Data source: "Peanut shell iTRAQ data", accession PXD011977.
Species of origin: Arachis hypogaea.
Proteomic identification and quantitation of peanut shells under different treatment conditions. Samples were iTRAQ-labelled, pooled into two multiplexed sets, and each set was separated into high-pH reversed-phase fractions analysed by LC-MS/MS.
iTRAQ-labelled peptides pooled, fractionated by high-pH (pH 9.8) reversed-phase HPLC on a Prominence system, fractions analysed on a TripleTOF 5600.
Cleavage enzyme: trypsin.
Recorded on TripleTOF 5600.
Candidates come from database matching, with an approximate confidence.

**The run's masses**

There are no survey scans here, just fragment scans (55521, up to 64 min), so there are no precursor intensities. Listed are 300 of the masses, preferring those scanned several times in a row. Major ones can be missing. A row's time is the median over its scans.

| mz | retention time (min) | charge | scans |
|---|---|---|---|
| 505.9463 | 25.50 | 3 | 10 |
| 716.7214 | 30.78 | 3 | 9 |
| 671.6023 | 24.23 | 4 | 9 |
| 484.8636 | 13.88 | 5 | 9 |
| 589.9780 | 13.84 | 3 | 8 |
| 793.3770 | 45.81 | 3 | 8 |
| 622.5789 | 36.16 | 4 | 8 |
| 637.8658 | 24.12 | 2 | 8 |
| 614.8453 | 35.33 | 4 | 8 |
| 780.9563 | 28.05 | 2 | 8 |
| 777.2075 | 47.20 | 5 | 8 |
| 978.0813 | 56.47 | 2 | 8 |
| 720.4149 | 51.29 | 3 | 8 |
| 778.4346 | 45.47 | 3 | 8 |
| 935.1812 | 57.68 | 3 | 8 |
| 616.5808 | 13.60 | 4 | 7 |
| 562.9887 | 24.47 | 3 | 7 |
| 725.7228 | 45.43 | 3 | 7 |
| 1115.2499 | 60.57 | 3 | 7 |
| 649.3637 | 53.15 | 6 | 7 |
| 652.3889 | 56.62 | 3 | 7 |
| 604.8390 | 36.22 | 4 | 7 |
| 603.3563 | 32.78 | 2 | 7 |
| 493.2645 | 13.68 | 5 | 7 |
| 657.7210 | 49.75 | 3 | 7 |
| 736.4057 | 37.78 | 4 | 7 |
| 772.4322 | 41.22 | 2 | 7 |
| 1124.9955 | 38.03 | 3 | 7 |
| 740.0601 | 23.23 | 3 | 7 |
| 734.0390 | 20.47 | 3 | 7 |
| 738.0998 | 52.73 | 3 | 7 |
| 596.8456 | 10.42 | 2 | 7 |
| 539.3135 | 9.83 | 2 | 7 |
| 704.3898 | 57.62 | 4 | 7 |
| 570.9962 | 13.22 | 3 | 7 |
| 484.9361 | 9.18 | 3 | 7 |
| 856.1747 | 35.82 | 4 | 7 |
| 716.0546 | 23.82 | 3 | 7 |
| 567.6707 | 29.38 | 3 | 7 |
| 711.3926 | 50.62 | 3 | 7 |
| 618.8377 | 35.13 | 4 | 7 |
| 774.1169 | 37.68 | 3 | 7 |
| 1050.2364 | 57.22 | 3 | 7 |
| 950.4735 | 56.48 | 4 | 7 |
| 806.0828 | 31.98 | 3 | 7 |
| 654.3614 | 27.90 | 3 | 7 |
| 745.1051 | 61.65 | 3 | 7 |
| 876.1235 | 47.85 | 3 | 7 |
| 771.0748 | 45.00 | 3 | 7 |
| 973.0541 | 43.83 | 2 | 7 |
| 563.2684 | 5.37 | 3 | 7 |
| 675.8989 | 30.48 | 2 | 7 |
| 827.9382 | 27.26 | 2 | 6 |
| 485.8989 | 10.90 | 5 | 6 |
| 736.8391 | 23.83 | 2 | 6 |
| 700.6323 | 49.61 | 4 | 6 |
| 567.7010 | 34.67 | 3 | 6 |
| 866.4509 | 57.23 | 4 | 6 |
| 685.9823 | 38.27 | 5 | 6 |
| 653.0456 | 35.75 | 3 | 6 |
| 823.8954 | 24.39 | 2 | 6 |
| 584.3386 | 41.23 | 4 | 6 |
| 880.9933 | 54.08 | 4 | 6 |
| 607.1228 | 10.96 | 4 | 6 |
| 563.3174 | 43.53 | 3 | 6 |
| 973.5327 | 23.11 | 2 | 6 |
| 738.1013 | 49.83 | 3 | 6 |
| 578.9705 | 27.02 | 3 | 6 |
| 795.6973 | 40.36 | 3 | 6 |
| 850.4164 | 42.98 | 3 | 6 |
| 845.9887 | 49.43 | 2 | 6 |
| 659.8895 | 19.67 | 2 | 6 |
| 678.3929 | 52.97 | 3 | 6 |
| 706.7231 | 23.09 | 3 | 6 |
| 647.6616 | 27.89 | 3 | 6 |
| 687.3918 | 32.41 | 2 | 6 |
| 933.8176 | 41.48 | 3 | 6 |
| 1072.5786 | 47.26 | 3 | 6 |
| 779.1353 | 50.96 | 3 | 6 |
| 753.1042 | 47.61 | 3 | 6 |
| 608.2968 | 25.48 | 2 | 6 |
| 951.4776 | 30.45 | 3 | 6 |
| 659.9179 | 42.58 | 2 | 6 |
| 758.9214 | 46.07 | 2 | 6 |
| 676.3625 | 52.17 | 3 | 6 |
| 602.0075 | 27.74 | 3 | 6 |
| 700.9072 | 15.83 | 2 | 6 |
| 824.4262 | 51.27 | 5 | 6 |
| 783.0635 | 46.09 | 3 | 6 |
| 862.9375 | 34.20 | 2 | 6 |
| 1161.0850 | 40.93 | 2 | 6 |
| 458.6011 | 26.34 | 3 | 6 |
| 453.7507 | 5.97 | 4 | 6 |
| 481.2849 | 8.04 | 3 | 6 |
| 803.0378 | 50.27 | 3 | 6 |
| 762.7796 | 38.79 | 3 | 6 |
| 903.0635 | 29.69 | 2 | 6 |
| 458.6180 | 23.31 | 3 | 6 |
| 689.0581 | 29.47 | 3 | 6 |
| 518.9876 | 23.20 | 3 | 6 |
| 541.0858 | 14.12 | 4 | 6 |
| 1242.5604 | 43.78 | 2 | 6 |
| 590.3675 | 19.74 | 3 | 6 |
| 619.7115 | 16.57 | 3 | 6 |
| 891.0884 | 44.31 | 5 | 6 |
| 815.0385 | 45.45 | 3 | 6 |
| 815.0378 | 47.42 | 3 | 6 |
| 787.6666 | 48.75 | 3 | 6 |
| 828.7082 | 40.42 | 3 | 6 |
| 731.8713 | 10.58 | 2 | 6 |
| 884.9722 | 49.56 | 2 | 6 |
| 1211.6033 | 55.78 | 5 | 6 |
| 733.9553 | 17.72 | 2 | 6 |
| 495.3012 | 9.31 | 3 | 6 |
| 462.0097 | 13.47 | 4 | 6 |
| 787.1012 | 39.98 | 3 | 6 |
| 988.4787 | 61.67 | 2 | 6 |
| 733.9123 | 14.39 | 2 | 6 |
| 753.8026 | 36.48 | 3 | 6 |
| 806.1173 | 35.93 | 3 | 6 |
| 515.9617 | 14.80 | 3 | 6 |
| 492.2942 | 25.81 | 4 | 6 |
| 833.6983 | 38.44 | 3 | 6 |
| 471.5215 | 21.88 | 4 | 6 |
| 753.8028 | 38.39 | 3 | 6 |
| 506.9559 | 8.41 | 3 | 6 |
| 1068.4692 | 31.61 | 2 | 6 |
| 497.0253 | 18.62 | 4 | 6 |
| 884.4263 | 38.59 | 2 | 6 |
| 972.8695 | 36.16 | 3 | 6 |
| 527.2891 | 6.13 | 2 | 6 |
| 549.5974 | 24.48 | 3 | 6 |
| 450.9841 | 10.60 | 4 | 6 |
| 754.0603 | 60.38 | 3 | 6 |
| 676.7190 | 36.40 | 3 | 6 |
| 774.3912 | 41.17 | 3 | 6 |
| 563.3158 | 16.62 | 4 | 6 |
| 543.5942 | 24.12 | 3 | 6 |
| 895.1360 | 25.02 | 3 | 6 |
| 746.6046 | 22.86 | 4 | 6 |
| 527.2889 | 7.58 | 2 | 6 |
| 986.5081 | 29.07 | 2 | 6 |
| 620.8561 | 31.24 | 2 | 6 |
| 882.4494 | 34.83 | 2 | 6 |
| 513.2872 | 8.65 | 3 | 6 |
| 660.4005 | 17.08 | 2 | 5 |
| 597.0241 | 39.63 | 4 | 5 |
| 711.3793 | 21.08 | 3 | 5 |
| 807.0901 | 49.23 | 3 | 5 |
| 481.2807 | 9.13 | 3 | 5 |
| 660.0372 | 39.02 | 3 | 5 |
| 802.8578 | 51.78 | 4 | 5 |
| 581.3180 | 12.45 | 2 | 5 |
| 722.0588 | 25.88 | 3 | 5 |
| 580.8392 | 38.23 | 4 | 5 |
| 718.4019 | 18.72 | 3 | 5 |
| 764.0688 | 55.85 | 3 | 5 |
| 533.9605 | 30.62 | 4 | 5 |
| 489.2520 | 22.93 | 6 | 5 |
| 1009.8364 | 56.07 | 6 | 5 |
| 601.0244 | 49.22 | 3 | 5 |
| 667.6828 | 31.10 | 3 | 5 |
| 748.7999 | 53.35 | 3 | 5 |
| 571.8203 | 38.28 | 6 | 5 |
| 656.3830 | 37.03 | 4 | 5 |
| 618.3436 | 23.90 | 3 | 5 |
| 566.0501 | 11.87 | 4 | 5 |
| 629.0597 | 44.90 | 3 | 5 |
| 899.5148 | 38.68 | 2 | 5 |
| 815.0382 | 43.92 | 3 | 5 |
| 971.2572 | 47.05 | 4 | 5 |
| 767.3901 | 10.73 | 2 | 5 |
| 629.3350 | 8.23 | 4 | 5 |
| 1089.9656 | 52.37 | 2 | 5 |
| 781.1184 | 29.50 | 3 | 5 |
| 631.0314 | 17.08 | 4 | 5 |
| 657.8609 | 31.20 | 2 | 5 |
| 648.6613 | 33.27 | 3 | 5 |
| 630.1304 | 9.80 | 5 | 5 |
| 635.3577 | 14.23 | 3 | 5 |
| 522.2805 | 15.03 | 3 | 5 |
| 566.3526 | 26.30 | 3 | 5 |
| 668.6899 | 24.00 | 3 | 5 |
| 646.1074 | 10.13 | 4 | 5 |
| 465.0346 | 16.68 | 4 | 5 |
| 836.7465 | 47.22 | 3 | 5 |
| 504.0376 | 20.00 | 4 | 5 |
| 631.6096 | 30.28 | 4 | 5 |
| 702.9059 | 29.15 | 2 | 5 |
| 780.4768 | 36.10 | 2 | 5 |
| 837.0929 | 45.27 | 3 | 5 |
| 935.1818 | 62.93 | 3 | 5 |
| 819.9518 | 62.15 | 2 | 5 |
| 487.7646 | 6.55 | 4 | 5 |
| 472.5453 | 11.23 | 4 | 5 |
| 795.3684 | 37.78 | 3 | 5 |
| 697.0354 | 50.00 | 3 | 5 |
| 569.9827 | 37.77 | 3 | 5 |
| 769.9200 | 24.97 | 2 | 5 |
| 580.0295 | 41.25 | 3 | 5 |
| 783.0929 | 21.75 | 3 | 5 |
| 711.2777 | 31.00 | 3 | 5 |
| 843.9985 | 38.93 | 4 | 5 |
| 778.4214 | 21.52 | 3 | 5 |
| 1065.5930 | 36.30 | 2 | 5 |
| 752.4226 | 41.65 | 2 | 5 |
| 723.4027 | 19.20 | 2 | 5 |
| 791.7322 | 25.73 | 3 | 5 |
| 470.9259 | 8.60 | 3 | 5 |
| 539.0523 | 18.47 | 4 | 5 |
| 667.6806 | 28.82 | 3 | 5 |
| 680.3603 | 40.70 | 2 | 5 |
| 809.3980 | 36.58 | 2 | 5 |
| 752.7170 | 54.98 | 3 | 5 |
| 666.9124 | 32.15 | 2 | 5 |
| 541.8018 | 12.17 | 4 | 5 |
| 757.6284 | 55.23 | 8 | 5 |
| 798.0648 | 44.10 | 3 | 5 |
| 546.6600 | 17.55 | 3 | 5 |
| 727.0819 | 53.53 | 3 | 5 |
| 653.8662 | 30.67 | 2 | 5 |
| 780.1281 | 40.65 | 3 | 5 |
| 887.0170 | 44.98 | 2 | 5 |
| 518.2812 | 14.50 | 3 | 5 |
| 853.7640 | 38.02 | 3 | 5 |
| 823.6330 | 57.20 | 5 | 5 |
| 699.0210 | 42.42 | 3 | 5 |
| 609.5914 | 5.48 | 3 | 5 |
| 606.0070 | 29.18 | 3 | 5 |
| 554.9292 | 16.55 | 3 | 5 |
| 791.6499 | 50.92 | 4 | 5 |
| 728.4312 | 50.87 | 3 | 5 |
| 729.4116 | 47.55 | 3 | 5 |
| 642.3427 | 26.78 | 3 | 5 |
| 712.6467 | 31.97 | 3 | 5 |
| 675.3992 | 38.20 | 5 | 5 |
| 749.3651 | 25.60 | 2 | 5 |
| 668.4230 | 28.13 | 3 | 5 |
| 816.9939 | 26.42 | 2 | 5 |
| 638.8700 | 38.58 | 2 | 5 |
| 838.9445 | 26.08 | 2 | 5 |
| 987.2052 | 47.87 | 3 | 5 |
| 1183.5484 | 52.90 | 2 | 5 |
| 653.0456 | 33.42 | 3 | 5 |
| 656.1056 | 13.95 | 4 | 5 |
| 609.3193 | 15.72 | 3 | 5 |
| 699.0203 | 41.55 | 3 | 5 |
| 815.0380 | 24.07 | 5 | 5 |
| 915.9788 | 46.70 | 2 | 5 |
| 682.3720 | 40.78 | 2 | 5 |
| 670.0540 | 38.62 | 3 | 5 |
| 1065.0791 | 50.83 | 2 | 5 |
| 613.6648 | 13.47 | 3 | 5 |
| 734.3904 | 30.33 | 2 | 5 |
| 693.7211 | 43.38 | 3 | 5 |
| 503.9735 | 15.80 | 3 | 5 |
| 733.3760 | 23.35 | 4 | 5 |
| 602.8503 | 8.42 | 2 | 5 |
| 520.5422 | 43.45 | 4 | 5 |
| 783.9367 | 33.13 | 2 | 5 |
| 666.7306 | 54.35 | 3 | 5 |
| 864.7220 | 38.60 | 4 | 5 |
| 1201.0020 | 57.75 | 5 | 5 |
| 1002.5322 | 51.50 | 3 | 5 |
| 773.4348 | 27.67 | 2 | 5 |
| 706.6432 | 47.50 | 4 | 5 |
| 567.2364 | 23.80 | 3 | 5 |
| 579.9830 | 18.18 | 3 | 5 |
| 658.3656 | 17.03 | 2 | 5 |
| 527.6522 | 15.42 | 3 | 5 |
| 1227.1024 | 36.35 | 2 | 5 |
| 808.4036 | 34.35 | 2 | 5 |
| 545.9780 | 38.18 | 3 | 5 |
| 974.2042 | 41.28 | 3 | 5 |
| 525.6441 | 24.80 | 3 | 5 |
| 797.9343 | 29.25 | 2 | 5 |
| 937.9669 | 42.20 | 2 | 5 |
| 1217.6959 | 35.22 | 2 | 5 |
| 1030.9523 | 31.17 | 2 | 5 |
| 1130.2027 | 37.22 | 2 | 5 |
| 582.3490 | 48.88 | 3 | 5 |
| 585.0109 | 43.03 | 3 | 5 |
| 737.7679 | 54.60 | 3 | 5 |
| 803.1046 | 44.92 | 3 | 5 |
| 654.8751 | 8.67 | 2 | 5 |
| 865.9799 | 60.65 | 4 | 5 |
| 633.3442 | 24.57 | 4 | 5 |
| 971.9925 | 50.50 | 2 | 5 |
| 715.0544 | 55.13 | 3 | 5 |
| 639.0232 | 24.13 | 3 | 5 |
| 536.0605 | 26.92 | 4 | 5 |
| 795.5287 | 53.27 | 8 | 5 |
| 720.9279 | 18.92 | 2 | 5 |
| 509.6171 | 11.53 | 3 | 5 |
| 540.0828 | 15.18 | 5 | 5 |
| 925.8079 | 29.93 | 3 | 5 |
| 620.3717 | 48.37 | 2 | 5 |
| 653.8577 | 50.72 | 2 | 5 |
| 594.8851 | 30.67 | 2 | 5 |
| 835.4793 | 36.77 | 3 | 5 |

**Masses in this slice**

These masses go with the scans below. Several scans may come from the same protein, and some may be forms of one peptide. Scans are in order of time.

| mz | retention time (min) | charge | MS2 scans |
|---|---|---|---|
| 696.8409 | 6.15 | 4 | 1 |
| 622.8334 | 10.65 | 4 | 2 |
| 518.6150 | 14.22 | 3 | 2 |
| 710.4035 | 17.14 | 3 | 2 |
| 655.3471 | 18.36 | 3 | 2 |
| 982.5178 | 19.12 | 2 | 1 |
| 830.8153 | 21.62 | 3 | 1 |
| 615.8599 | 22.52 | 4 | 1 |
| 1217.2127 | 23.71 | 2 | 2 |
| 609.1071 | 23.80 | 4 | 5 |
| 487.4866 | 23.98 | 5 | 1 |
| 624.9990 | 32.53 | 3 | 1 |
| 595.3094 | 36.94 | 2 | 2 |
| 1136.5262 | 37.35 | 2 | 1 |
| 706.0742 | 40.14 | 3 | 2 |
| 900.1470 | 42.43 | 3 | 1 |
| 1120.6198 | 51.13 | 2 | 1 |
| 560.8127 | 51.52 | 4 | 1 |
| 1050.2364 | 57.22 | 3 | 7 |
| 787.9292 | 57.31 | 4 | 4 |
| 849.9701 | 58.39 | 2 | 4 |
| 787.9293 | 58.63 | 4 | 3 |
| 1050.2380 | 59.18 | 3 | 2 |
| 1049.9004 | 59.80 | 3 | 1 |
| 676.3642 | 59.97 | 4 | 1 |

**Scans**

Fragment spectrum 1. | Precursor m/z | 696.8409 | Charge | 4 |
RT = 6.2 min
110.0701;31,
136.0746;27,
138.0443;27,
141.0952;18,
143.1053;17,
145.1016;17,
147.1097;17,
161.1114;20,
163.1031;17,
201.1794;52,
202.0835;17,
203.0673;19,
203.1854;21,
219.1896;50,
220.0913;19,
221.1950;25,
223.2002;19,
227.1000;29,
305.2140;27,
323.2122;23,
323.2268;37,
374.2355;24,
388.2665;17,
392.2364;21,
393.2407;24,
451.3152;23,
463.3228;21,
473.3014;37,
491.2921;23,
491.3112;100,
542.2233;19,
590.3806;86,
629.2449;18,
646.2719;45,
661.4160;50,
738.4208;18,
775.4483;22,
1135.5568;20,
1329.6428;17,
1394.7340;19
Putative peptide: [iTRAQ8plex]-SVVANNDGDDGK[iTRAQ8plex]QETPEAENS
Confidence: 0.90
Close rivals: nothing close
Source protein: 30S ribosomal protein S16 (Ahy_A01g003641, A0A445ETH1)
What each peak is:
491.3112  b_2
590.3806  b_3
661.4160  b_4
646.2719  y_6
473.3014  b_2-18
305.2140  intact tag
775.4483  b_5
463.3228  a_2
203.0673  y_2-17
220.0913  y_2
629.2449  y_6-17
202.0835  y_2-18

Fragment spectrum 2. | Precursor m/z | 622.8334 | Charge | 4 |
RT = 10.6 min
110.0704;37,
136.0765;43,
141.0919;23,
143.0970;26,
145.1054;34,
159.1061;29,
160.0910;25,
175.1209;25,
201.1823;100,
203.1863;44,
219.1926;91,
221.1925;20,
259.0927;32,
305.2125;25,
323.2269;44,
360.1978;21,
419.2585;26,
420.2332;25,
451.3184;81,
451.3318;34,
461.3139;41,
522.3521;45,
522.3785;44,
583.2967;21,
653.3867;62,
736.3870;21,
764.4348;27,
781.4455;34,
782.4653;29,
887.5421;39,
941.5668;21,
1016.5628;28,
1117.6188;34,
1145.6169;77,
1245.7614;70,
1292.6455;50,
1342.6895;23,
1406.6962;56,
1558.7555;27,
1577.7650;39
Putative peptide: [iTRAQ8plex]-RPVTEEEM[Oxidation]NSTLQMAK[iTRAQ8plex]
Confidence: 0.99
Close rivals: nothing close
Source protein: B3 domain-containing protein (Ahy_B06g086045, A0A444YWI1)
What each peak is:
451.3184  y_1
1145.6169  b_7
653.3867  y_3
1406.6962  b_9
1292.6455  b_8
522.3521  y_2
461.3139  b_1
887.5421  b_5
1577.7650  b_11-17
1117.6188  a_7
781.4455  y_4
1016.5628  b_6
764.4348  y_4-17
305.2125  intact tag
1342.6895  b_9-64

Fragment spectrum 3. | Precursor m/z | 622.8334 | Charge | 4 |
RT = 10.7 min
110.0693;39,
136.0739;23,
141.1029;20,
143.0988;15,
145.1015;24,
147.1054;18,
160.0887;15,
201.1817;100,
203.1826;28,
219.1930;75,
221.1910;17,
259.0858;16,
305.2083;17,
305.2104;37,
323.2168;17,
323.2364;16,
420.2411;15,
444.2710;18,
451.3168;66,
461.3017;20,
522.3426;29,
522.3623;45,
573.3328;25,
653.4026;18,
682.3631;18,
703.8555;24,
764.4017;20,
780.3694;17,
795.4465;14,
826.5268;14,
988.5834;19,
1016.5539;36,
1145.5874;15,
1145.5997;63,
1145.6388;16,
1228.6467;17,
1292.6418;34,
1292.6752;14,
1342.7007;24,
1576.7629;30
The same precursor as scan 2 and at about the same time. The peaks in common include scan 2's b_6, b_7, b_8, y_1, y_2 and y_3.
Putative peptide: [iTRAQ8plex]-RPVTEEEM[Oxidation]NSTLQMAK[iTRAQ8plex]
Confidence: 0.99
Close rivals: nothing close
Source protein: B3 domain-containing protein (Ahy_B06g086045, A0A444YWI1)
What each peak is:
451.3168  y_1
1145.5997  b_7
522.3623  y_2
1016.5539  b_6
1292.6418  b_8
1576.7629  b_11-18
703.8555  b_9^2+
1342.7007  b_9-64
988.5834  a_6
444.2710  b_5^2+
653.4026  y_3
1228.6467  b_8-64

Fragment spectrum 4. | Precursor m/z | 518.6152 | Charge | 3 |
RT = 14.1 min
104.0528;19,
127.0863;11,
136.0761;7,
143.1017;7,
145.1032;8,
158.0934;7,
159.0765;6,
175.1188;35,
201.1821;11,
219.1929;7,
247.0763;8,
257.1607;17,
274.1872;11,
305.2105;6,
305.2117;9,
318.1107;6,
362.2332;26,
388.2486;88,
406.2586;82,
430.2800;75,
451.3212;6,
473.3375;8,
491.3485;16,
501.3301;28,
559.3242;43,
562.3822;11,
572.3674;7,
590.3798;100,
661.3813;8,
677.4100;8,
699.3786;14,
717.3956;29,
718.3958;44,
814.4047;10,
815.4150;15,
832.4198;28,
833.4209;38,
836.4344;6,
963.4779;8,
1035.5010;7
Putative peptide: [iTRAQ8plex]-TIAMDGTEGVVR isolated at M+1
Confidence: 0.90
Close rivals: nothing close
Source protein: ATP synthase subunit beta (Ahy_B09g099922, A0A444XW75)
What each peak is:
590.3798  b_3
406.2586  b_1
430.2800  y_4
718.3958  y_7 13C
559.3242  y_5
833.4209  y_8 13C
175.1188  y_1
717.3956  y_7
832.4198  y_8
501.3301  b_2-18
104.0528  immonium M
257.1607  y_2-17
491.3485  a_2
815.4150  y_8-18 13C
699.3786  y_7-18
274.1872  y_2
562.3822  a_3
814.4047  y_8-18
305.2117  intact tag
247.0763  int MD
158.0934  y_1-17
572.3674  b_3-18
318.1107  int AMD
836.4344  b_5
159.0765  int GT

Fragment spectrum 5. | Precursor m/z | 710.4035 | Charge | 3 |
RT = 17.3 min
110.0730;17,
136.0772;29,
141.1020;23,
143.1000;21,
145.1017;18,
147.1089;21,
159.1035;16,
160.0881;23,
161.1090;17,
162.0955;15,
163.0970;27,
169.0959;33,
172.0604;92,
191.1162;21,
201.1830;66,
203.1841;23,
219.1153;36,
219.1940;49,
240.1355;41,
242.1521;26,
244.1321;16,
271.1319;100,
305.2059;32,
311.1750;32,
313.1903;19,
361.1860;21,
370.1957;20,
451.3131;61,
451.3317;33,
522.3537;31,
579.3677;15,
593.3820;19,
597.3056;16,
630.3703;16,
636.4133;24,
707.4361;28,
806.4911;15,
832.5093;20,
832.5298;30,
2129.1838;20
Putative peptide: FAVAAVAAPAAATGGAPAAAAK[iTRAQ8plex]
Confidence: 0.80
Close rivals: nothing close
Source protein: a variant or close relative of 60S acidic ribosomal protein P0 (Ahy_B07g087898, A0A444YD77), if the peptide is right
What each peak is:
451.3131  y_1
219.1153  b_2
522.3537  y_2
191.1162  a_2
832.5093  y_6
2129.1838  precursor
593.3820  y_3
630.3703  b_7

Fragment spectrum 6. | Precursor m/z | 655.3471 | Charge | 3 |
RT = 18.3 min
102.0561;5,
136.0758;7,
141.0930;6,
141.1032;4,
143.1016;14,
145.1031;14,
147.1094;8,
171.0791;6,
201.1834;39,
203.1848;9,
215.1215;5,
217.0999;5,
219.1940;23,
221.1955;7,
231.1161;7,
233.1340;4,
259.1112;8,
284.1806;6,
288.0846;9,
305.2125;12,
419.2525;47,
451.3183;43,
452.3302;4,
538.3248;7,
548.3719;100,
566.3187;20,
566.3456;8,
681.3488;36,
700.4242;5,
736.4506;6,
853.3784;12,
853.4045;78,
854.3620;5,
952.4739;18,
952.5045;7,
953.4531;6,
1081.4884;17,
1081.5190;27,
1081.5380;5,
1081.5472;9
Putative peptide: [iTRAQ8plex]-DFNGDVEFSTPK[iTRAQ8plex]
Confidence: 0.99
Close rivals: nothing close
Source protein: B3 domain-containing protein (Ahy_B06g086045, A0A444YWI1)
What each peak is:
548.3719  y_2
853.4045  b_5
451.3183  y_1
681.3488  b_3
1081.5190  b_7
952.4739  b_6
305.2125  intact tag
736.4506  y_4
102.0561  immonium E

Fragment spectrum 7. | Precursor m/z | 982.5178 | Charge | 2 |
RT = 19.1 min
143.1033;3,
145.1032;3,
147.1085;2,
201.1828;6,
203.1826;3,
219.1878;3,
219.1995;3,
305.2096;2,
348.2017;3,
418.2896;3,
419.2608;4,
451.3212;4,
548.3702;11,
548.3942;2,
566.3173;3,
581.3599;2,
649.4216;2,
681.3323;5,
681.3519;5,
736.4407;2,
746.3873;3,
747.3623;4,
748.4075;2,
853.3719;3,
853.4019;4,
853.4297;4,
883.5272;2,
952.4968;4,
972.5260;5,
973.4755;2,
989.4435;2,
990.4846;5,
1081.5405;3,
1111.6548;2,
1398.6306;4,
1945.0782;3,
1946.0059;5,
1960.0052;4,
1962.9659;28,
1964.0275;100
Same neutral mass as scan 6, in a different charge state. The peaks in common include that scan's b_3, b_5, y_1, y_2 and y_4.
Putative peptide: [iTRAQ8plex]-DFNGDVEFSTPK[iTRAQ8plex]
Confidence: 0.90
Close rivals: nothing close
Source protein: B3 domain-containing protein (Ahy_B06g086045, A0A444YWI1)
What each peak is:
1964.0275  precursor
548.3702  y_2
681.3519  b_3
451.3212  y_1
1398.6306  b_10-18
853.4019  b_5
649.4216  y_3
736.4407  y_4
883.5272  y_5

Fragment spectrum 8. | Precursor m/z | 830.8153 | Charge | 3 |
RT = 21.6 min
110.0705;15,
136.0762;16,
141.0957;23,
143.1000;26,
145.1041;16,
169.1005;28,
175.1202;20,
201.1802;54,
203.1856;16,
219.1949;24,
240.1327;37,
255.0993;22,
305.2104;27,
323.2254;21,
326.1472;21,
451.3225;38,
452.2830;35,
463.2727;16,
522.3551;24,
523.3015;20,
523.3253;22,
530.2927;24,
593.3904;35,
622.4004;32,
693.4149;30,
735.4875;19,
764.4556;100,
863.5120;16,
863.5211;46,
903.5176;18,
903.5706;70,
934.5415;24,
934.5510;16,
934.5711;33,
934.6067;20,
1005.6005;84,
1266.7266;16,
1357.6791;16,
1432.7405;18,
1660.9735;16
Putative peptide: [iTRAQ8plex]-FAVAAVAAPAAGTGGAPAAAAAK[iTRAQ8plex]
Confidence: 0.99
Close rivals: nothing close
Source protein: a variant or close relative of 60S acidic ribosomal protein P0 (Ahy_B07g087898, A0A444YD77)
What each peak is:
764.4556  b_5
1005.6005  b_8
903.5706  y_7
863.5211  b_6
451.3225  y_1
240.1327  int AAP
593.3904  y_3
452.2830  b_1
934.5711  b_7
693.4149  b_4
305.2104  intact tag
522.3551  y_2
523.3253  b_2

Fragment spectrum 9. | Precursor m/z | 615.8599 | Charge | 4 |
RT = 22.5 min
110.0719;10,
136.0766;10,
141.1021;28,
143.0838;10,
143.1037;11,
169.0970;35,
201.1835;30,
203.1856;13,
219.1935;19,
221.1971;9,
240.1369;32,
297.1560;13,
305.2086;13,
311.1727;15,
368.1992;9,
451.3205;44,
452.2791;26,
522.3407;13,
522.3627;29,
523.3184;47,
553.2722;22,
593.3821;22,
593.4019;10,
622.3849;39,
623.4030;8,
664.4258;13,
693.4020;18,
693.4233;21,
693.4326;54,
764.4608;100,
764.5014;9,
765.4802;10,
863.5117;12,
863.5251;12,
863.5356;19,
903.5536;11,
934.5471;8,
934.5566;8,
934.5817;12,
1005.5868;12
Putative peptide: [iTRAQ8plex]-FAVAAVAAPAAGAGGAPAAAAAK[iTRAQ8plex]
Confidence: 0.99
Close rivals: nothing close
Source protein: 60S acidic ribosomal protein P0 (Ahy_B07g087898, A0A444YD77)
What each peak is:
764.4608  b_5
523.3184  b_2
451.3205  y_1
622.3849  b_3
169.0970  int AP
522.3627  y_2
141.1021  int AP-28
452.2791  b_1
693.4233  b_4
311.1727  int AAPA
297.1560  int PAAG
664.4258  y_4
863.5251  b_6
1005.5868  b_8
903.5536  y_7
593.4019  y_3
934.5566  b_7

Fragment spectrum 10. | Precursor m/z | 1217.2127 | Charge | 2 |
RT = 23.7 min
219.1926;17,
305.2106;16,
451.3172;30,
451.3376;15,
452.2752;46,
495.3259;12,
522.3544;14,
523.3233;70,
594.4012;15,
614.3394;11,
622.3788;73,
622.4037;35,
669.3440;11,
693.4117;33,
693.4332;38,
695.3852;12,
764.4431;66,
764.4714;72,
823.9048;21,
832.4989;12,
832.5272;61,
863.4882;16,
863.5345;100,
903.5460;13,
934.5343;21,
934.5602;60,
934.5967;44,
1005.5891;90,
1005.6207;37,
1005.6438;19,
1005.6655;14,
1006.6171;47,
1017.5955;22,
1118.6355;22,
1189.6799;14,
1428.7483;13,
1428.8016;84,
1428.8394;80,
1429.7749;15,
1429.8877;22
Putative peptide: [iTRAQ8plex]-FAVAAVAAPAAATGGAPAAAAK[iTRAQ8plex]
Confidence: 0.99
Close rivals: nothing close
Source protein: a variant or close relative of 60S acidic ribosomal protein P0 (Ahy_B07g087898, A0A444YD77)
What each peak is:
863.5345  b_6
1005.5891  b_8
1428.8016  y_14
622.3788  b_3
764.4714  b_5
523.3233  b_2
832.5272  y_6
934.5602  b_7
452.2752  b_1
693.4332  b_4
451.3172  y_1
1017.5955  y_9
1118.6355  y_10
305.2106  intact tag
594.4012  a_3
522.3544  y_2
1189.6799  y_11
903.5460  y_7
495.3259  a_2

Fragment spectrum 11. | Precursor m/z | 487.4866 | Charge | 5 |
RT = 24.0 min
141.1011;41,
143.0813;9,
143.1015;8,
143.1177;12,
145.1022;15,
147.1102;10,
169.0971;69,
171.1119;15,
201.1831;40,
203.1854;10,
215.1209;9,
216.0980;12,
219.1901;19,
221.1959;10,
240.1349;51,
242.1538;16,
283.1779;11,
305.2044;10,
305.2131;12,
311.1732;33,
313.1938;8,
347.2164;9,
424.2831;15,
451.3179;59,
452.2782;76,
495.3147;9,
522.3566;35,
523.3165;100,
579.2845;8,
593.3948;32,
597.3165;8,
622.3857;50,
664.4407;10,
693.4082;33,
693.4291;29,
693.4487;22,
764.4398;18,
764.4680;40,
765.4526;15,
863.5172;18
The same neutral mass as scan 10, at another charge and at about the same time. The peaks in common include scan 10's b_1, b_2, b_3, b_4, b_5, b_6, y_1 and y_2.
Putative peptide: [iTRAQ8plex]-FAVAAVAAPAAATGGAPAAAAK[iTRAQ8plex]
Confidence: 0.90
Close rivals: nothing close
Source protein: a variant or close relative of 60S acidic ribosomal protein P0 (Ahy_B07g087898, A0A444YD77)
What each peak is:
523.3165  b_2
452.2782  b_1
169.0971  int AP
451.3179  y_1
240.1349  int AAP
622.3857  b_3
141.1011  int AP-28
764.4680  b_5
522.3566  y_2
311.1732  int AAPA
593.3948  y_3
693.4291  b_4
863.5172  b_6
171.1119  int AV
424.2831  a_1
305.2131  intact tag
143.1177  int AV-28
216.0980  int TGG
664.4407  y_4
495.3147  a_2
143.0813  int AA

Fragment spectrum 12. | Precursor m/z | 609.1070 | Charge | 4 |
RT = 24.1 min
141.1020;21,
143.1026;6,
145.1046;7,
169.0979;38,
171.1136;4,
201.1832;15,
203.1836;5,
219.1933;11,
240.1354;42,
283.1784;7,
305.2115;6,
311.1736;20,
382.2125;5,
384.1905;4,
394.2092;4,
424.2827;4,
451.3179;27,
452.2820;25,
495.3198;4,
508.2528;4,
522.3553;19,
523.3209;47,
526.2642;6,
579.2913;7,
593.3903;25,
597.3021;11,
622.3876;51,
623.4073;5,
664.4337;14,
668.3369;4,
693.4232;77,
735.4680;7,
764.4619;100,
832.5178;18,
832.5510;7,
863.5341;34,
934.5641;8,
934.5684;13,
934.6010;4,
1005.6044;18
Same neutral mass as scan 11, at another charge and at about the same time. Recurring here: that scan's b_3, b_4, b_5, b_6, y_1, y_2, y_3 and y_4.
Putative peptide: [iTRAQ8plex]-FAVAAVAAPAAATGGAPAAAAK[iTRAQ8plex]
Confidence: 0.99
Close rivals: nothing close
Source protein: a variant or close relative of 60S acidic ribosomal protein P0 (Ahy_B07g087898, A0A444YD77)
What each peak is:
764.4619  b_5
693.4232  b_4
622.3876  b_3
523.3209  b_2
240.1354  int AAP
169.0979  int AP
863.5341  b_6
451.3179  y_1
452.2820  b_1
593.3903  y_3
141.1020  int AP-28
311.1736  int AAPA
522.3553  y_2
832.5178  y_6
1005.6044  b_8
664.4337  y_4
934.5684  b_7
735.4680  y_5
305.2115  intact tag
424.2827  a_1
495.3198  a_2
171.1136  int AV

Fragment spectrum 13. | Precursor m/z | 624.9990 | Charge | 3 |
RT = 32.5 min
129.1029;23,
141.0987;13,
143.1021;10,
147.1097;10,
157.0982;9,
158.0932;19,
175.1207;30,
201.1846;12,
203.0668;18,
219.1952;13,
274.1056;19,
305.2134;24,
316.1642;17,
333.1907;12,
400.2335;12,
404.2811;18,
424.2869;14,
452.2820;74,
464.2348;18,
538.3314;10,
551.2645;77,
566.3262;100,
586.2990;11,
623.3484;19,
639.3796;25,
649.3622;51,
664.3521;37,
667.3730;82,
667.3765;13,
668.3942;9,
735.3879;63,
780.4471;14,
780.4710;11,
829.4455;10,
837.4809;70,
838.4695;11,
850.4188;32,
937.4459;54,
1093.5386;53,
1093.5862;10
Putative peptide: [iTRAQ8plex]-FNTIGVSDAISMGTR
Confidence: 0.99
Close rivals: nothing close
Source protein: dihydroxy-acid dehydratase (Ahy_A04g021271, A0A445DJW8)
What each peak is:
566.3262  b_2
667.3730  b_3
551.2645  y_5
452.2820  b_1
837.4809  b_5
735.3879  y_7
937.4459  y_9
1093.5386  y_11
649.3622  b_3-18
664.3521  y_6
850.4188  y_8
175.1207  y_1
639.3796  a_3
305.2134  intact tag
129.1029  int GV-28
274.1056  int SDA
158.0932  y_1-17
203.0668  int SD
464.2348  y_4
316.1642  y_3-17
780.4471  b_4
424.2869  a_1
333.1907  y_3
538.3314  a_2
157.0982  int GV

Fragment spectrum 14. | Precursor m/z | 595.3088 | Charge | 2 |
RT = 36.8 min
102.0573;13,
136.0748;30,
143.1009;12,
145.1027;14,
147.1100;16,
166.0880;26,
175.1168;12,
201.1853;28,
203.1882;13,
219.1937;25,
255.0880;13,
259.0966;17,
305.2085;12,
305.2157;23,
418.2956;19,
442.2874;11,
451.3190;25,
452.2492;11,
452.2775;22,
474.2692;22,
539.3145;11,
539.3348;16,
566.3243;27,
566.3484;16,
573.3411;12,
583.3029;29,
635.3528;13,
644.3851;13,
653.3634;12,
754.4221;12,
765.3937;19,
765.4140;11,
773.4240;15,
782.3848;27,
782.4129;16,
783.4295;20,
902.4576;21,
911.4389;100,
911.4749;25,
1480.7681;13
Putative peptide: [iTRAQ8plex]-FNSEELF
Confidence: 0.99
Close rivals: nothing close
Source protein: J domain-containing protein (Ahy_B08g089232, A0A444XX78)
What each peak is:
911.4389  b_5
566.3243  b_2
782.3848  b_4
166.0880  y_1
452.2775  b_1
635.3528  b_3-18
653.3634  b_3

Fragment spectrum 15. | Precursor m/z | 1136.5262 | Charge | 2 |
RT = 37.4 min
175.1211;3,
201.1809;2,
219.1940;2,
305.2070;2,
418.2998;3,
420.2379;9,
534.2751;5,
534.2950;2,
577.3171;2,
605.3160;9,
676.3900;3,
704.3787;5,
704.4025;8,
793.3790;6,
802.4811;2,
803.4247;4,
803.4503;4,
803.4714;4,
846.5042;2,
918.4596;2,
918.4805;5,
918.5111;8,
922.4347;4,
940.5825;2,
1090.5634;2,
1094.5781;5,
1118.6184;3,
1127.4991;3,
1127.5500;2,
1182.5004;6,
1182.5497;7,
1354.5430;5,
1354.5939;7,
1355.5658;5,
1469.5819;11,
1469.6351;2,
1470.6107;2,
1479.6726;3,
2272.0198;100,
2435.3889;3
Putative peptide: [iTRAQ8plex]-DNAVVN[Deamidated]GDMEEGPWMFR
Confidence: 0.99
Close rivals: nothing close
Source protein: DUF642 domain-containing protein (Ahy_B10g100449, A0A444WWS2)
What each peak is:
2272.0198  precursor
1469.5819  y_12
605.3160  b_3
420.2379  b_1
1182.5004  y_9
793.3790  y_6
704.3787  b_4
918.4805  b_6
1354.5430  y_11
534.2751  b_2
922.4347  y_7
803.4503  b_5
1127.4991  precursor-18^2+
175.1211  y_1
1479.6726  b_11
676.3900  a_4
577.3171  a_3

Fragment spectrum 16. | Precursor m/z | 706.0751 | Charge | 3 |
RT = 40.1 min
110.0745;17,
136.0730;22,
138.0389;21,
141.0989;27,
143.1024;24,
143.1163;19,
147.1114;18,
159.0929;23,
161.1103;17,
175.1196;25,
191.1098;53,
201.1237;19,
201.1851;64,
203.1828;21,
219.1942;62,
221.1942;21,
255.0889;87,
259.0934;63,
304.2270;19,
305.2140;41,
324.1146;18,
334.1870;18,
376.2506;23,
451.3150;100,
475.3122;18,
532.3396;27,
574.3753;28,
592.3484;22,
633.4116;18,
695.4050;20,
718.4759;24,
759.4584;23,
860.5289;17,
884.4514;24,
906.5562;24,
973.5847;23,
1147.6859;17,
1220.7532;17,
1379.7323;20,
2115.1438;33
Putative peptide: [iTRAQ8plex]-SLSPFSSALETLQK[iTRAQ8plex]
Confidence: 0.60
Close rivals: nothing close
Source protein: RNase III domain-containing protein (Ahy_A01g001901, A0A445EQ59), if the peptide is right
What each peak is:
451.3150  y_1
305.2140  intact tag

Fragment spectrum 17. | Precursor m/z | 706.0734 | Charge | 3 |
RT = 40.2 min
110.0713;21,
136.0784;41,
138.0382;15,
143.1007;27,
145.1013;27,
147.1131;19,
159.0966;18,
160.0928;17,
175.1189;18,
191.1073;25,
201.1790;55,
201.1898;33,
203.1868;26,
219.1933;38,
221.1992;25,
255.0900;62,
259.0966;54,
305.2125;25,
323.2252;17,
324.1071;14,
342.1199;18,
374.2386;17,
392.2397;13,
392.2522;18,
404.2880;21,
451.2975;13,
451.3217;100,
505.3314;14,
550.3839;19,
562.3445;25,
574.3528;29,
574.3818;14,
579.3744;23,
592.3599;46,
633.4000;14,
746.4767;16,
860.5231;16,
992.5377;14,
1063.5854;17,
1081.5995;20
Putative peptide: [iTRAQ8plex]-SLSPFSSALETLQK[iTRAQ8plex]
Confidence: 0.90
Close rivals: nothing close
Source protein: RNase III domain-containing protein (Ahy_A01g001901, A0A445EQ59)
What each peak is:
451.3217  y_1
592.3599  b_3
574.3528  b_3-18
305.2125  intact tag
562.3445  y_2-17
579.3744  y_2
1081.5995  b_8
1063.5854  b_8-18
992.5377  b_7-18
505.3314  b_2
392.2397  b_1

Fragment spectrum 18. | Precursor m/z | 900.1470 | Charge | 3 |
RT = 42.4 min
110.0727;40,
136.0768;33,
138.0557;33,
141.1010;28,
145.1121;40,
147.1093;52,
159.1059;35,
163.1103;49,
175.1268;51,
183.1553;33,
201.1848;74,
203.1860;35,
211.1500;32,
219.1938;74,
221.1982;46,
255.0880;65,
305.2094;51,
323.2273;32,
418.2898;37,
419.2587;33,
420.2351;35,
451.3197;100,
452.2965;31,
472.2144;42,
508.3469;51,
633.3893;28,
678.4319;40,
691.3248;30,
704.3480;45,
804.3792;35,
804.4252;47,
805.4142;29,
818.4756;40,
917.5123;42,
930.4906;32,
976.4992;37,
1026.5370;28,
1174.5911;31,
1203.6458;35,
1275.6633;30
Putative peptide: [iTRAQ8plex]-GGPGMPEMLTPTSAIM[Oxidation]GAGLGK[iTRAQ8plex] isolated at M+1
Confidence: 0.60
Close rivals: nothing close
Source protein: dihydroxy-acid dehydratase (Ahy_A04g021271, A0A445DJW8), if the peptide is right
What each peak is:
451.3197  y_1
508.3469  y_2
678.4319  y_4
419.2587  b_2
1174.5911  b_9
1275.6633  b_10

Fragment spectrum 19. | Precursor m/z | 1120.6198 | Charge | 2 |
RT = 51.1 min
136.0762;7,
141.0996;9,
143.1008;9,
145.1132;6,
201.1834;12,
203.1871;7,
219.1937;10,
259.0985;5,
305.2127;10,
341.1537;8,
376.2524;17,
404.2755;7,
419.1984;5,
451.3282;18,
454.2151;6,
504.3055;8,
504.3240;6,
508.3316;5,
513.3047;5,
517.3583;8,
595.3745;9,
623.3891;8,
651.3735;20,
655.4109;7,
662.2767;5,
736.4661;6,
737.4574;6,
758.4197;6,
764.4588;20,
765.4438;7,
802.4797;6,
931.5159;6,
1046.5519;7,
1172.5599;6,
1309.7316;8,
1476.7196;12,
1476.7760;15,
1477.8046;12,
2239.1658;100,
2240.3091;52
Putative peptide: [iTRAQ8plex]-AQFLPLGYDEFFGK[iTRAQ8plex]
Confidence: 0.99
Close rivals: nothing close
Source protein: MORN repeat-containing protein (Ahy_A08g039442, A0A445BWB3)
What each peak is:
651.3735  b_3
764.4588  b_4
376.2524  b_1
1476.7760  y_10
305.2127  intact tag
504.3055  b_2
623.3891  a_3
1309.7316  b_9
655.4109  y_3
1046.5519  y_6
136.0762  immonium Y
802.4797  y_4
931.5159  y_5
736.4661  a_4
508.3316  y_2

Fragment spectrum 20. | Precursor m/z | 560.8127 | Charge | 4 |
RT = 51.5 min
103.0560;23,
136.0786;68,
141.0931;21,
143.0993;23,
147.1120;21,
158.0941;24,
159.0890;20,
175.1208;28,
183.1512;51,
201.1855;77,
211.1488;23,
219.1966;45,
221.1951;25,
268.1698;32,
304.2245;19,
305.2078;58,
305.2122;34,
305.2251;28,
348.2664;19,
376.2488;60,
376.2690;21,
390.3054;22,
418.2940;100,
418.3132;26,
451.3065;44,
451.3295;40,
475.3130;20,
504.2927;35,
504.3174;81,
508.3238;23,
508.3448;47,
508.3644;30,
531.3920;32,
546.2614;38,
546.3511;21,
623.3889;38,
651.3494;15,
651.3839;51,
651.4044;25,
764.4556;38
Same neutral mass as scan 19, in a different charge state and at about the same time. Recurring here: that scan's b_1, b_2, b_3 and b_4.
Putative peptide: [iTRAQ8plex]-AQFLPLGYDEFFGK[iTRAQ8plex]
Confidence: 0.90
Close rivals: nothing close
Source protein: MORN repeat-containing protein (Ahy_A08g039442, A0A445BWB3)
What each peak is:
504.3174  b_2
136.0786  immonium Y
376.2488  b_1
651.3839  b_3
508.3448  y_2
451.3295  y_1
623.3889  a_3
546.2614  int PLGYD
764.4556  b_4
268.1698  int PLG

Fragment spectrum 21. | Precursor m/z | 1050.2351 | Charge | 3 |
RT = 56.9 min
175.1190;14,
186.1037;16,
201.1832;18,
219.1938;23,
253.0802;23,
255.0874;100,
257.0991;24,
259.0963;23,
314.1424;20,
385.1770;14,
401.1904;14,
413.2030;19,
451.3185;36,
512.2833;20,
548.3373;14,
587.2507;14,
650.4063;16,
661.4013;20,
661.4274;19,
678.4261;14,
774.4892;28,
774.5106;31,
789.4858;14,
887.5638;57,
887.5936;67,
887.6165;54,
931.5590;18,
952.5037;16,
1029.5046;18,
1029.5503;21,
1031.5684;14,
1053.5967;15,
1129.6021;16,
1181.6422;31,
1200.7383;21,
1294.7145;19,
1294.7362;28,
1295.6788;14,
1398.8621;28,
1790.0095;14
Putative peptide: [iTRAQ8plex]-LLEEYTQILVVNADNVGSNQLQNIR isolated at M+1
Confidence: 0.20
Close rivals: [iTRAQ8plex]-LLEEYTQILVVN[Deamidated]ADNVGSNQLQNIR 0.15; [iTRAQ8plex]-LLEEYTQILVVNADN[Deamidated]VGSNQLQNIR 0.15
Source protein: 60S acidic ribosomal protein P0 (Ahy_B07g087898, A0A444YD77), if the peptide is right
What each peak is for the first candidate:
1181.6422  b_7
1029.5503  y_9
1294.7145  b_8
1053.5967  b_6
789.4858  b_4
175.1190  y_1

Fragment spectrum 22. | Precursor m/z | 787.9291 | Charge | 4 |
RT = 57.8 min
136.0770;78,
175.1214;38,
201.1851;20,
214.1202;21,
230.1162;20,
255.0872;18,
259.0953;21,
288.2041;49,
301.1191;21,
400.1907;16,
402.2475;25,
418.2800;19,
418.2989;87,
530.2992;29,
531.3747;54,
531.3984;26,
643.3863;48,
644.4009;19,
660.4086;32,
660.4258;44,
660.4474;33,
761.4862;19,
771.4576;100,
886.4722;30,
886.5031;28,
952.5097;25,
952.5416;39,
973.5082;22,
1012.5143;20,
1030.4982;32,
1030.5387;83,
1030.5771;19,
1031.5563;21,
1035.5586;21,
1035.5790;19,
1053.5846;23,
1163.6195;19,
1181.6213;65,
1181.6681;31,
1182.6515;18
Putative peptide: [iTRAQ8plex]-LLEEYTQILVVNADNVGSN[Deamidated]QLQNIR
Confidence: 0.95
Close rivals: nothing close
Source protein: 60S acidic ribosomal protein P0 (Ahy_B07g087898, A0A444YD77)
What each peak is:
771.4576  y_6
418.2989  b_1
1030.5387  y_9
136.0770  immonium Y
1181.6213  b_7
531.3747  b_2
288.2041  y_2
643.3863  y_5
660.4258  b_3
952.5416  b_5
175.1214  y_1
886.4722  y_7
530.2992  y_4
402.2475  y_3
1053.5846  b_6
973.5082  y_8
214.1202  int VN
259.0953  int EE
1035.5586  b_6-18
1012.5143  y_9-18
230.1162  int TQ
1163.6195  b_7-18

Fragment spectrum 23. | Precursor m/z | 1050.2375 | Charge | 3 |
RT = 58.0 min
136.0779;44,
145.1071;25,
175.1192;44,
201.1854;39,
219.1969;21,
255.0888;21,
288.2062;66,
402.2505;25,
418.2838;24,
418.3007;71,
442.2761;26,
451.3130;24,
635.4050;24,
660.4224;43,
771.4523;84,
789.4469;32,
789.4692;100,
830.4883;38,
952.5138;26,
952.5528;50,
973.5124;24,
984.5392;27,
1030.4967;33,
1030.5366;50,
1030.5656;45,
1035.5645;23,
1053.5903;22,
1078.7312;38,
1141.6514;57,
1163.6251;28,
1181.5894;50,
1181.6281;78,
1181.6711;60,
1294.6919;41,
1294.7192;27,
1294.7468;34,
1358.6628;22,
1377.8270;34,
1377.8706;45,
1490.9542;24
The same neutral mass as scan 22, at another charge and at about the same time. Recurring here: scan 22's b_6, b_7, y_1, y_2, y_3, y_6, y_8 and y_9.
Putative peptide: [iTRAQ8plex]-LLEEYTQILVVNADNVGSN[Deamidated]QLQNIR
Confidence: 0.95
Close rivals: nothing close
Source protein: 60S acidic ribosomal protein P0 (Ahy_B07g087898, A0A444YD77)
What each peak is:
789.4692  b_4
771.4523  y_6
1181.6281  b_7
418.3007  b_1
288.2062  y_2
1030.5366  y_9
136.0779  immonium Y
175.1192  y_1
660.4224  b_3
1163.6251  b_7-18
984.5392  y_18^2+
1294.7192  b_8
952.5138  b_5
402.2505  y_3
973.5124  y_8
1035.5645  b_6-18
1053.5903  b_6
1358.6628  y_12

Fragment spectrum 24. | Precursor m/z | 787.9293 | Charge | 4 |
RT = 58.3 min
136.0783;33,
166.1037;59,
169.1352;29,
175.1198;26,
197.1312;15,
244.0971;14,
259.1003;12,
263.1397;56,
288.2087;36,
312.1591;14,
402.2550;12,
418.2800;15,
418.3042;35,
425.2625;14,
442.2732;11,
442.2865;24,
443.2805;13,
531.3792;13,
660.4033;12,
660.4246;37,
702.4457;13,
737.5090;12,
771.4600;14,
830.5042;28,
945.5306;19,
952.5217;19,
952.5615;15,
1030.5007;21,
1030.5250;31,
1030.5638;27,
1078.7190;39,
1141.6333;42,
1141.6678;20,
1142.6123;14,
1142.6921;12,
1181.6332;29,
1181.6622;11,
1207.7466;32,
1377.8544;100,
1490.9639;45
Putative peptide: [iTRAQ8plex]-LLEEYTQILVVNADNVGSNQLQN[Deamidated]IR
Confidence: 0.40
Close rivals: [iTRAQ8plex]-LLEEYTQILVVNADNVGSN[Deamidated]QLQNIR 0.40
Source protein: 60S acidic ribosomal protein P0 (Ahy_B07g087898, A0A444YD77)
What each peak is for the first candidate:
660.4246  b_3
288.2087  y_2
418.3042  b_1
136.0783  immonium Y
1030.5250  y_9
1181.6332  b_7
175.1198  y_1
952.5217  b_5
771.4600  b_4-18
531.3792  b_2

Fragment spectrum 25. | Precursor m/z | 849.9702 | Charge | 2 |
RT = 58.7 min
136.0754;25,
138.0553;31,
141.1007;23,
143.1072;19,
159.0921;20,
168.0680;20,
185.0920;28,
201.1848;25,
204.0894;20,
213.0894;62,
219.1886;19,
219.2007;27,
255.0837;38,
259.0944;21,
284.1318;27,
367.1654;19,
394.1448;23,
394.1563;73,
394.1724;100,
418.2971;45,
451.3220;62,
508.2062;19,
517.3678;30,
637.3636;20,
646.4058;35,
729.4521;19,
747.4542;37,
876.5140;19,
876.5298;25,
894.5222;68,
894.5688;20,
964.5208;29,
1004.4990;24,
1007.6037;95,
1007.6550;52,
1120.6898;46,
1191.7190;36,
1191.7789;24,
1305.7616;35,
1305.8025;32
Putative peptide: [iTRAQ8plex]-LVETFLLANPDY
Confidence: 0.99
Close rivals: nothing close
Source protein: Bet v I/Major latex protein domain-containing protein (Ahy_B04g070186, A0A444ZFJ7)
What each peak is:
1007.6037  b_6
394.1563  y_3
894.5222  b_5
1120.6898  b_7
418.2971  b_1
747.4542  b_4
1191.7190  b_8
1305.7616  b_9
646.4058  b_3
517.3678  b_2
136.0754  immonium Y
876.5140  b_5-18
729.4521  b_4-18
508.2062  y_4

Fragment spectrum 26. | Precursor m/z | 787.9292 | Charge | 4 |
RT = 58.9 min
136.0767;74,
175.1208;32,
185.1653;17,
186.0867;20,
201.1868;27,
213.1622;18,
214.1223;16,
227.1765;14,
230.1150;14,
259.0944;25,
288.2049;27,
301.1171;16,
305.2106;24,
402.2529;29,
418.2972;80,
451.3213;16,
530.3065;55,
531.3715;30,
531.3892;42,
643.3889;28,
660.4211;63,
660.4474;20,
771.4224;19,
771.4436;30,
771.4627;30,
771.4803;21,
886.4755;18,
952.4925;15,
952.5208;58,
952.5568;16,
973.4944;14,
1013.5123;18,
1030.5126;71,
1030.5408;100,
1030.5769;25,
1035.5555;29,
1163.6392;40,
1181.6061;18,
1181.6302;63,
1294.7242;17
The same precursor as scan 22. Shared peaks include scan 22's y_2, y_3, y_4, y_5, y_6, y_7, y_8 and y_9.
Putative peptide: [iTRAQ8plex]-LLEEYTQILVVNADNVGSN[Deamidated]QLQNIR
Confidence: 0.95
Close rivals: nothing close
Source protein: 60S acidic ribosomal protein P0 (Ahy_B07g087898, A0A444YD77)
What each peak is:
1030.5408  y_9
418.2972  b_1
136.0767  immonium Y
1181.6302  b_7
660.4211  b_3
952.5208  b_5
530.3065  y_4
531.3892  b_2
1163.6392  b_7-18
175.1208  y_1
771.4436  y_6
771.4627  b_4-18
1035.5555  b_6-18
402.2529  y_3
643.3889  y_5
288.2049  y_2
259.0944  int EE
305.2106  intact tag
186.0867  int NA
213.1622  int LV
1013.5123  y_9-17
886.4755  y_7
1294.7242  b_8
185.1653  int LV-28
301.1171  int NAD
973.4944  y_8
227.1765  int IL
230.1150  int TQ

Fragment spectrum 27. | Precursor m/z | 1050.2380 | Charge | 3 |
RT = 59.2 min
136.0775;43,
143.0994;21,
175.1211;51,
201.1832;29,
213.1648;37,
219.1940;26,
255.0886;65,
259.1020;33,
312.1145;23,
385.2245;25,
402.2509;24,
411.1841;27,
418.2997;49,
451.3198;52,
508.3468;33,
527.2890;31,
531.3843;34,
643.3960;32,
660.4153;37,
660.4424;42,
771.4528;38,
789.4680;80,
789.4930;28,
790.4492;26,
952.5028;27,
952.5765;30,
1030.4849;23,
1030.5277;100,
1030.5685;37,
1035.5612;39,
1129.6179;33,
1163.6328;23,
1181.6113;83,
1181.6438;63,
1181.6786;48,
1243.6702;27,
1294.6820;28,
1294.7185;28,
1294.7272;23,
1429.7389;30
The same precursor as scan 23. Shared peaks include that scan's b_3, b_4, b_7, b_8, y_1, y_3, y_6 and y_9.
Putative peptide: [iTRAQ8plex]-LLEEYTQILVVNADNVGSN[Deamidated]QLQNIR
Confidence: 0.95
Close rivals: nothing close
Source protein: 60S acidic ribosomal protein P0 (Ahy_B07g087898, A0A444YD77)
What each peak is:
1030.5277  y_9
789.4680  b_4
1181.6438  b_7
175.1211  y_1
418.2997  b_1
136.0775  immonium Y
1035.5612  b_6-18
771.4528  y_6
660.4153  b_3
531.3843  b_2
1129.6179  y_10
643.3960  y_5
1429.7389  y_13
1294.7185  b_8
1243.6702  y_11
385.2245  y_3-17
402.2509  y_3
1163.6328  b_7-18

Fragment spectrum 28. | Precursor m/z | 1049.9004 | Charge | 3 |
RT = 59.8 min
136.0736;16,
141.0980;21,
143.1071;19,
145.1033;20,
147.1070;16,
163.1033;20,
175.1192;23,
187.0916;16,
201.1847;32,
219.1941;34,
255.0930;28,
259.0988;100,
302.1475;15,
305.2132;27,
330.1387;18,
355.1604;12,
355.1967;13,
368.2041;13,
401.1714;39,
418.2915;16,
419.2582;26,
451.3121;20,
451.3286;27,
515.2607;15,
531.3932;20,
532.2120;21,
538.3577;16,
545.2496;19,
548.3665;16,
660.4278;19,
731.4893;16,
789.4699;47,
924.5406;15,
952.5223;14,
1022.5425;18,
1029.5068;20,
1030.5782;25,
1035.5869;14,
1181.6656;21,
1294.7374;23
Compared with scan 22, the neutral mass is about 1.01 Da lighter. Shared peaks include scan 22's b_1, b_3, b_5 and y_1.
Putative peptide: [iTRAQ8plex]-LLEEYTQILVVNADNVGSNQLQNIR
Confidence: 0.90
Close rivals: nothing close
Source protein: 60S acidic ribosomal protein P0 (Ahy_B07g087898, A0A444YD77)
What each peak is:
789.4699  b_4
305.2132  intact tag
1294.7374  b_8
175.1192  y_1
660.4278  b_3
136.0736  immonium Y
418.2915  b_1
924.5406  a_5
952.5223  b_5
1035.5869  b_6-18

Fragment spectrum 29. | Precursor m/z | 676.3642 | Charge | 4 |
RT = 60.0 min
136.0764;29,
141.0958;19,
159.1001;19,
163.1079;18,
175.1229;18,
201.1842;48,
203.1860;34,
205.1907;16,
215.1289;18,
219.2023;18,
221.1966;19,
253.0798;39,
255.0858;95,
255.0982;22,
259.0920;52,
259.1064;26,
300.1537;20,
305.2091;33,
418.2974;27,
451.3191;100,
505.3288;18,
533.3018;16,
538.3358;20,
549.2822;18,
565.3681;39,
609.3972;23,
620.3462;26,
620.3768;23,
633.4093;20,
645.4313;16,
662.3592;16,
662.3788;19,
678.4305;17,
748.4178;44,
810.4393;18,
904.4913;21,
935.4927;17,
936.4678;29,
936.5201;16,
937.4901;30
Putative peptide: [iTRAQ8plex]-LSN[Deamidated]QMGLEAAVEAAADFLNK[iTRAQ8plex] isolated at M+1
Confidence: 0.55
Close rivals: nothing close
Source protein: pyruvate decarboxylase (Ahy_A02g006660, A0A445EAD5), if the peptide is right
What each peak is:
451.3191  y_1
748.4178  b_4
565.3681  y_2
936.4678  b_6
418.2974  b_1
620.3462  b_3
300.1537  int GLE
505.3288  b_2
533.3018  y_7-17^2+

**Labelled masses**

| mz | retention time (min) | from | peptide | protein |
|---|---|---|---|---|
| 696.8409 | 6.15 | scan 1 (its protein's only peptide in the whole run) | [iTRAQ8plex]-SVVANNDGDDGK[iTRAQ8plex]QETPEAENS | 30S ribosomal protein S16 (A0A445ETH1) (rests on one peptide) |
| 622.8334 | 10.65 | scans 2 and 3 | [iTRAQ8plex]-RPVTEEEM[Oxidation]NSTLQMAK[iTRAQ8plex] | B3 domain-containing protein (A0A444YWI1) |
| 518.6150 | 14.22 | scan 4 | [iTRAQ8plex]-TIAMDGTEGVVR isolated at M+1 | ATP synthase subunit beta (A0A444XW75) |
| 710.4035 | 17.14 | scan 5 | FAVAAVAAPAAATGGAPAAAAK[iTRAQ8plex] (uncertain) | a variant or close relative of 60S acidic ribosomal protein P0 (A0A444YD77), if the peptide is right |
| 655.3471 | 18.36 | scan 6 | [iTRAQ8plex]-DFNGDVEFSTPK[iTRAQ8plex] | B3 domain-containing protein (A0A444YWI1) |
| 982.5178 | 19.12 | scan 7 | [iTRAQ8plex]-DFNGDVEFSTPK[iTRAQ8plex] | B3 domain-containing protein (A0A444YWI1) |
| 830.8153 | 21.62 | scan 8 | [iTRAQ8plex]-FAVAAVAAPAAGTGGAPAAAAAK[iTRAQ8plex] | a variant or close relative of 60S acidic ribosomal protein P0 (A0A444YD77) |
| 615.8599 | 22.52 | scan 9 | [iTRAQ8plex]-FAVAAVAAPAAGAGGAPAAAAAK[iTRAQ8plex] | 60S acidic ribosomal protein P0 (A0A444YD77) |
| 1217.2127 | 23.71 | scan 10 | [iTRAQ8plex]-FAVAAVAAPAAATGGAPAAAAK[iTRAQ8plex] | a variant or close relative of 60S acidic ribosomal protein P0 (A0A444YD77) |
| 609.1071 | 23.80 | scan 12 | [iTRAQ8plex]-FAVAAVAAPAAATGGAPAAAAK[iTRAQ8plex] | a variant or close relative of 60S acidic ribosomal protein P0 (A0A444YD77) |
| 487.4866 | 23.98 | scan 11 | [iTRAQ8plex]-FAVAAVAAPAAATGGAPAAAAK[iTRAQ8plex] | a variant or close relative of 60S acidic ribosomal protein P0 (A0A444YD77) |
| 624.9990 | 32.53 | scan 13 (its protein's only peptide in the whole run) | [iTRAQ8plex]-FNTIGVSDAISMGTR | dihydroxy-acid dehydratase (A0A445DJW8) (rests on one peptide) |
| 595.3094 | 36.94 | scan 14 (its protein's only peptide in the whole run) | [iTRAQ8plex]-FNSEELF | J domain-containing protein (A0A444XX78) (rests on one peptide) |
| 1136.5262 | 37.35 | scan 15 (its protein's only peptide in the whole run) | [iTRAQ8plex]-DNAVVN[Deamidated]GDMEEGPWMFR | DUF642 domain-containing protein (A0A444WWS2) (rests on one peptide) |
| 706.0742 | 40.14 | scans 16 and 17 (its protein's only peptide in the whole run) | [iTRAQ8plex]-SLSPFSSALETLQK[iTRAQ8plex] | RNase III domain-containing protein (A0A445EQ59) (rests on one peptide) |
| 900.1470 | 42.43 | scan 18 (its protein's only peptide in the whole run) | [iTRAQ8plex]-GGPGMPEMLTPTSAIM[Oxidation]GAGLGK[iTRAQ8plex] isolated at M+1 (uncertain) | dihydroxy-acid dehydratase (A0A445DJW8), if the peptide is right (rests on one peptide) |
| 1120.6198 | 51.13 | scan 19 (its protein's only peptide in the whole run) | [iTRAQ8plex]-AQFLPLGYDEFFGK[iTRAQ8plex] | MORN repeat-containing protein (A0A445BWB3) (rests on one peptide) |
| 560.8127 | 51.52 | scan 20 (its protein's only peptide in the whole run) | [iTRAQ8plex]-AQFLPLGYDEFFGK[iTRAQ8plex] | MORN repeat-containing protein (A0A445BWB3) (rests on one peptide) |
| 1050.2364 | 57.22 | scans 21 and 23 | [iTRAQ8plex]-LLEEYTQILVVNADNVGSN[Deamidated]QLQNIR | 60S acidic ribosomal protein P0 (A0A444YD77) |
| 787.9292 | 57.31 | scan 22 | [iTRAQ8plex]-LLEEYTQILVVNADNVGSN[Deamidated]QLQNIR | 60S acidic ribosomal protein P0 (A0A444YD77) |
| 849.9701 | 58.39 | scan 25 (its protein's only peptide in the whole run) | [iTRAQ8plex]-LVETFLLANPDY | Bet v I/Major latex protein domain-containing protein (A0A444ZFJ7) (rests on one peptide) |
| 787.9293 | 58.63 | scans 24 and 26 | [iTRAQ8plex]-LLEEYTQILVVNADNVGSN[Deamidated]QLQNIR | 60S acidic ribosomal protein P0 (A0A444YD77) |
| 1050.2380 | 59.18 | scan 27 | [iTRAQ8plex]-LLEEYTQILVVNADNVGSN[Deamidated]QLQNIR | 60S acidic ribosomal protein P0 (A0A444YD77) |
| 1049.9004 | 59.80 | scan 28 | [iTRAQ8plex]-LLEEYTQILVVNADNVGSNQLQNIR | 60S acidic ribosomal protein P0 (A0A444YD77) |
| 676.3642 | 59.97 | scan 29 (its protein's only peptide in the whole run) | [iTRAQ8plex]-LSN[Deamidated]QMGLEAAVEAAADFLNK[iTRAQ8plex] isolated at M+1 (uncertain) | pyruvate decarboxylase (A0A445EAD5), if the peptide is right (rests on one peptide) |

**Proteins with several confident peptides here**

- Scans 2, 3, 6 and 7: 2 peptides of B3 domain-containing protein (Ahy_B06g086045, A0A444YWI1). These scans cover residues 439-450 and 540-555 of its 561 residues.
- Scans 8, 9, 10, 11, 12, 22, 23, 24, 26, 27 and 28: 4 peptides of 60S acidic ribosomal protein P0 (Ahy_B07g087898, A0A444YD77) or of its close relatives. Scans 5 and 21 may belong here too.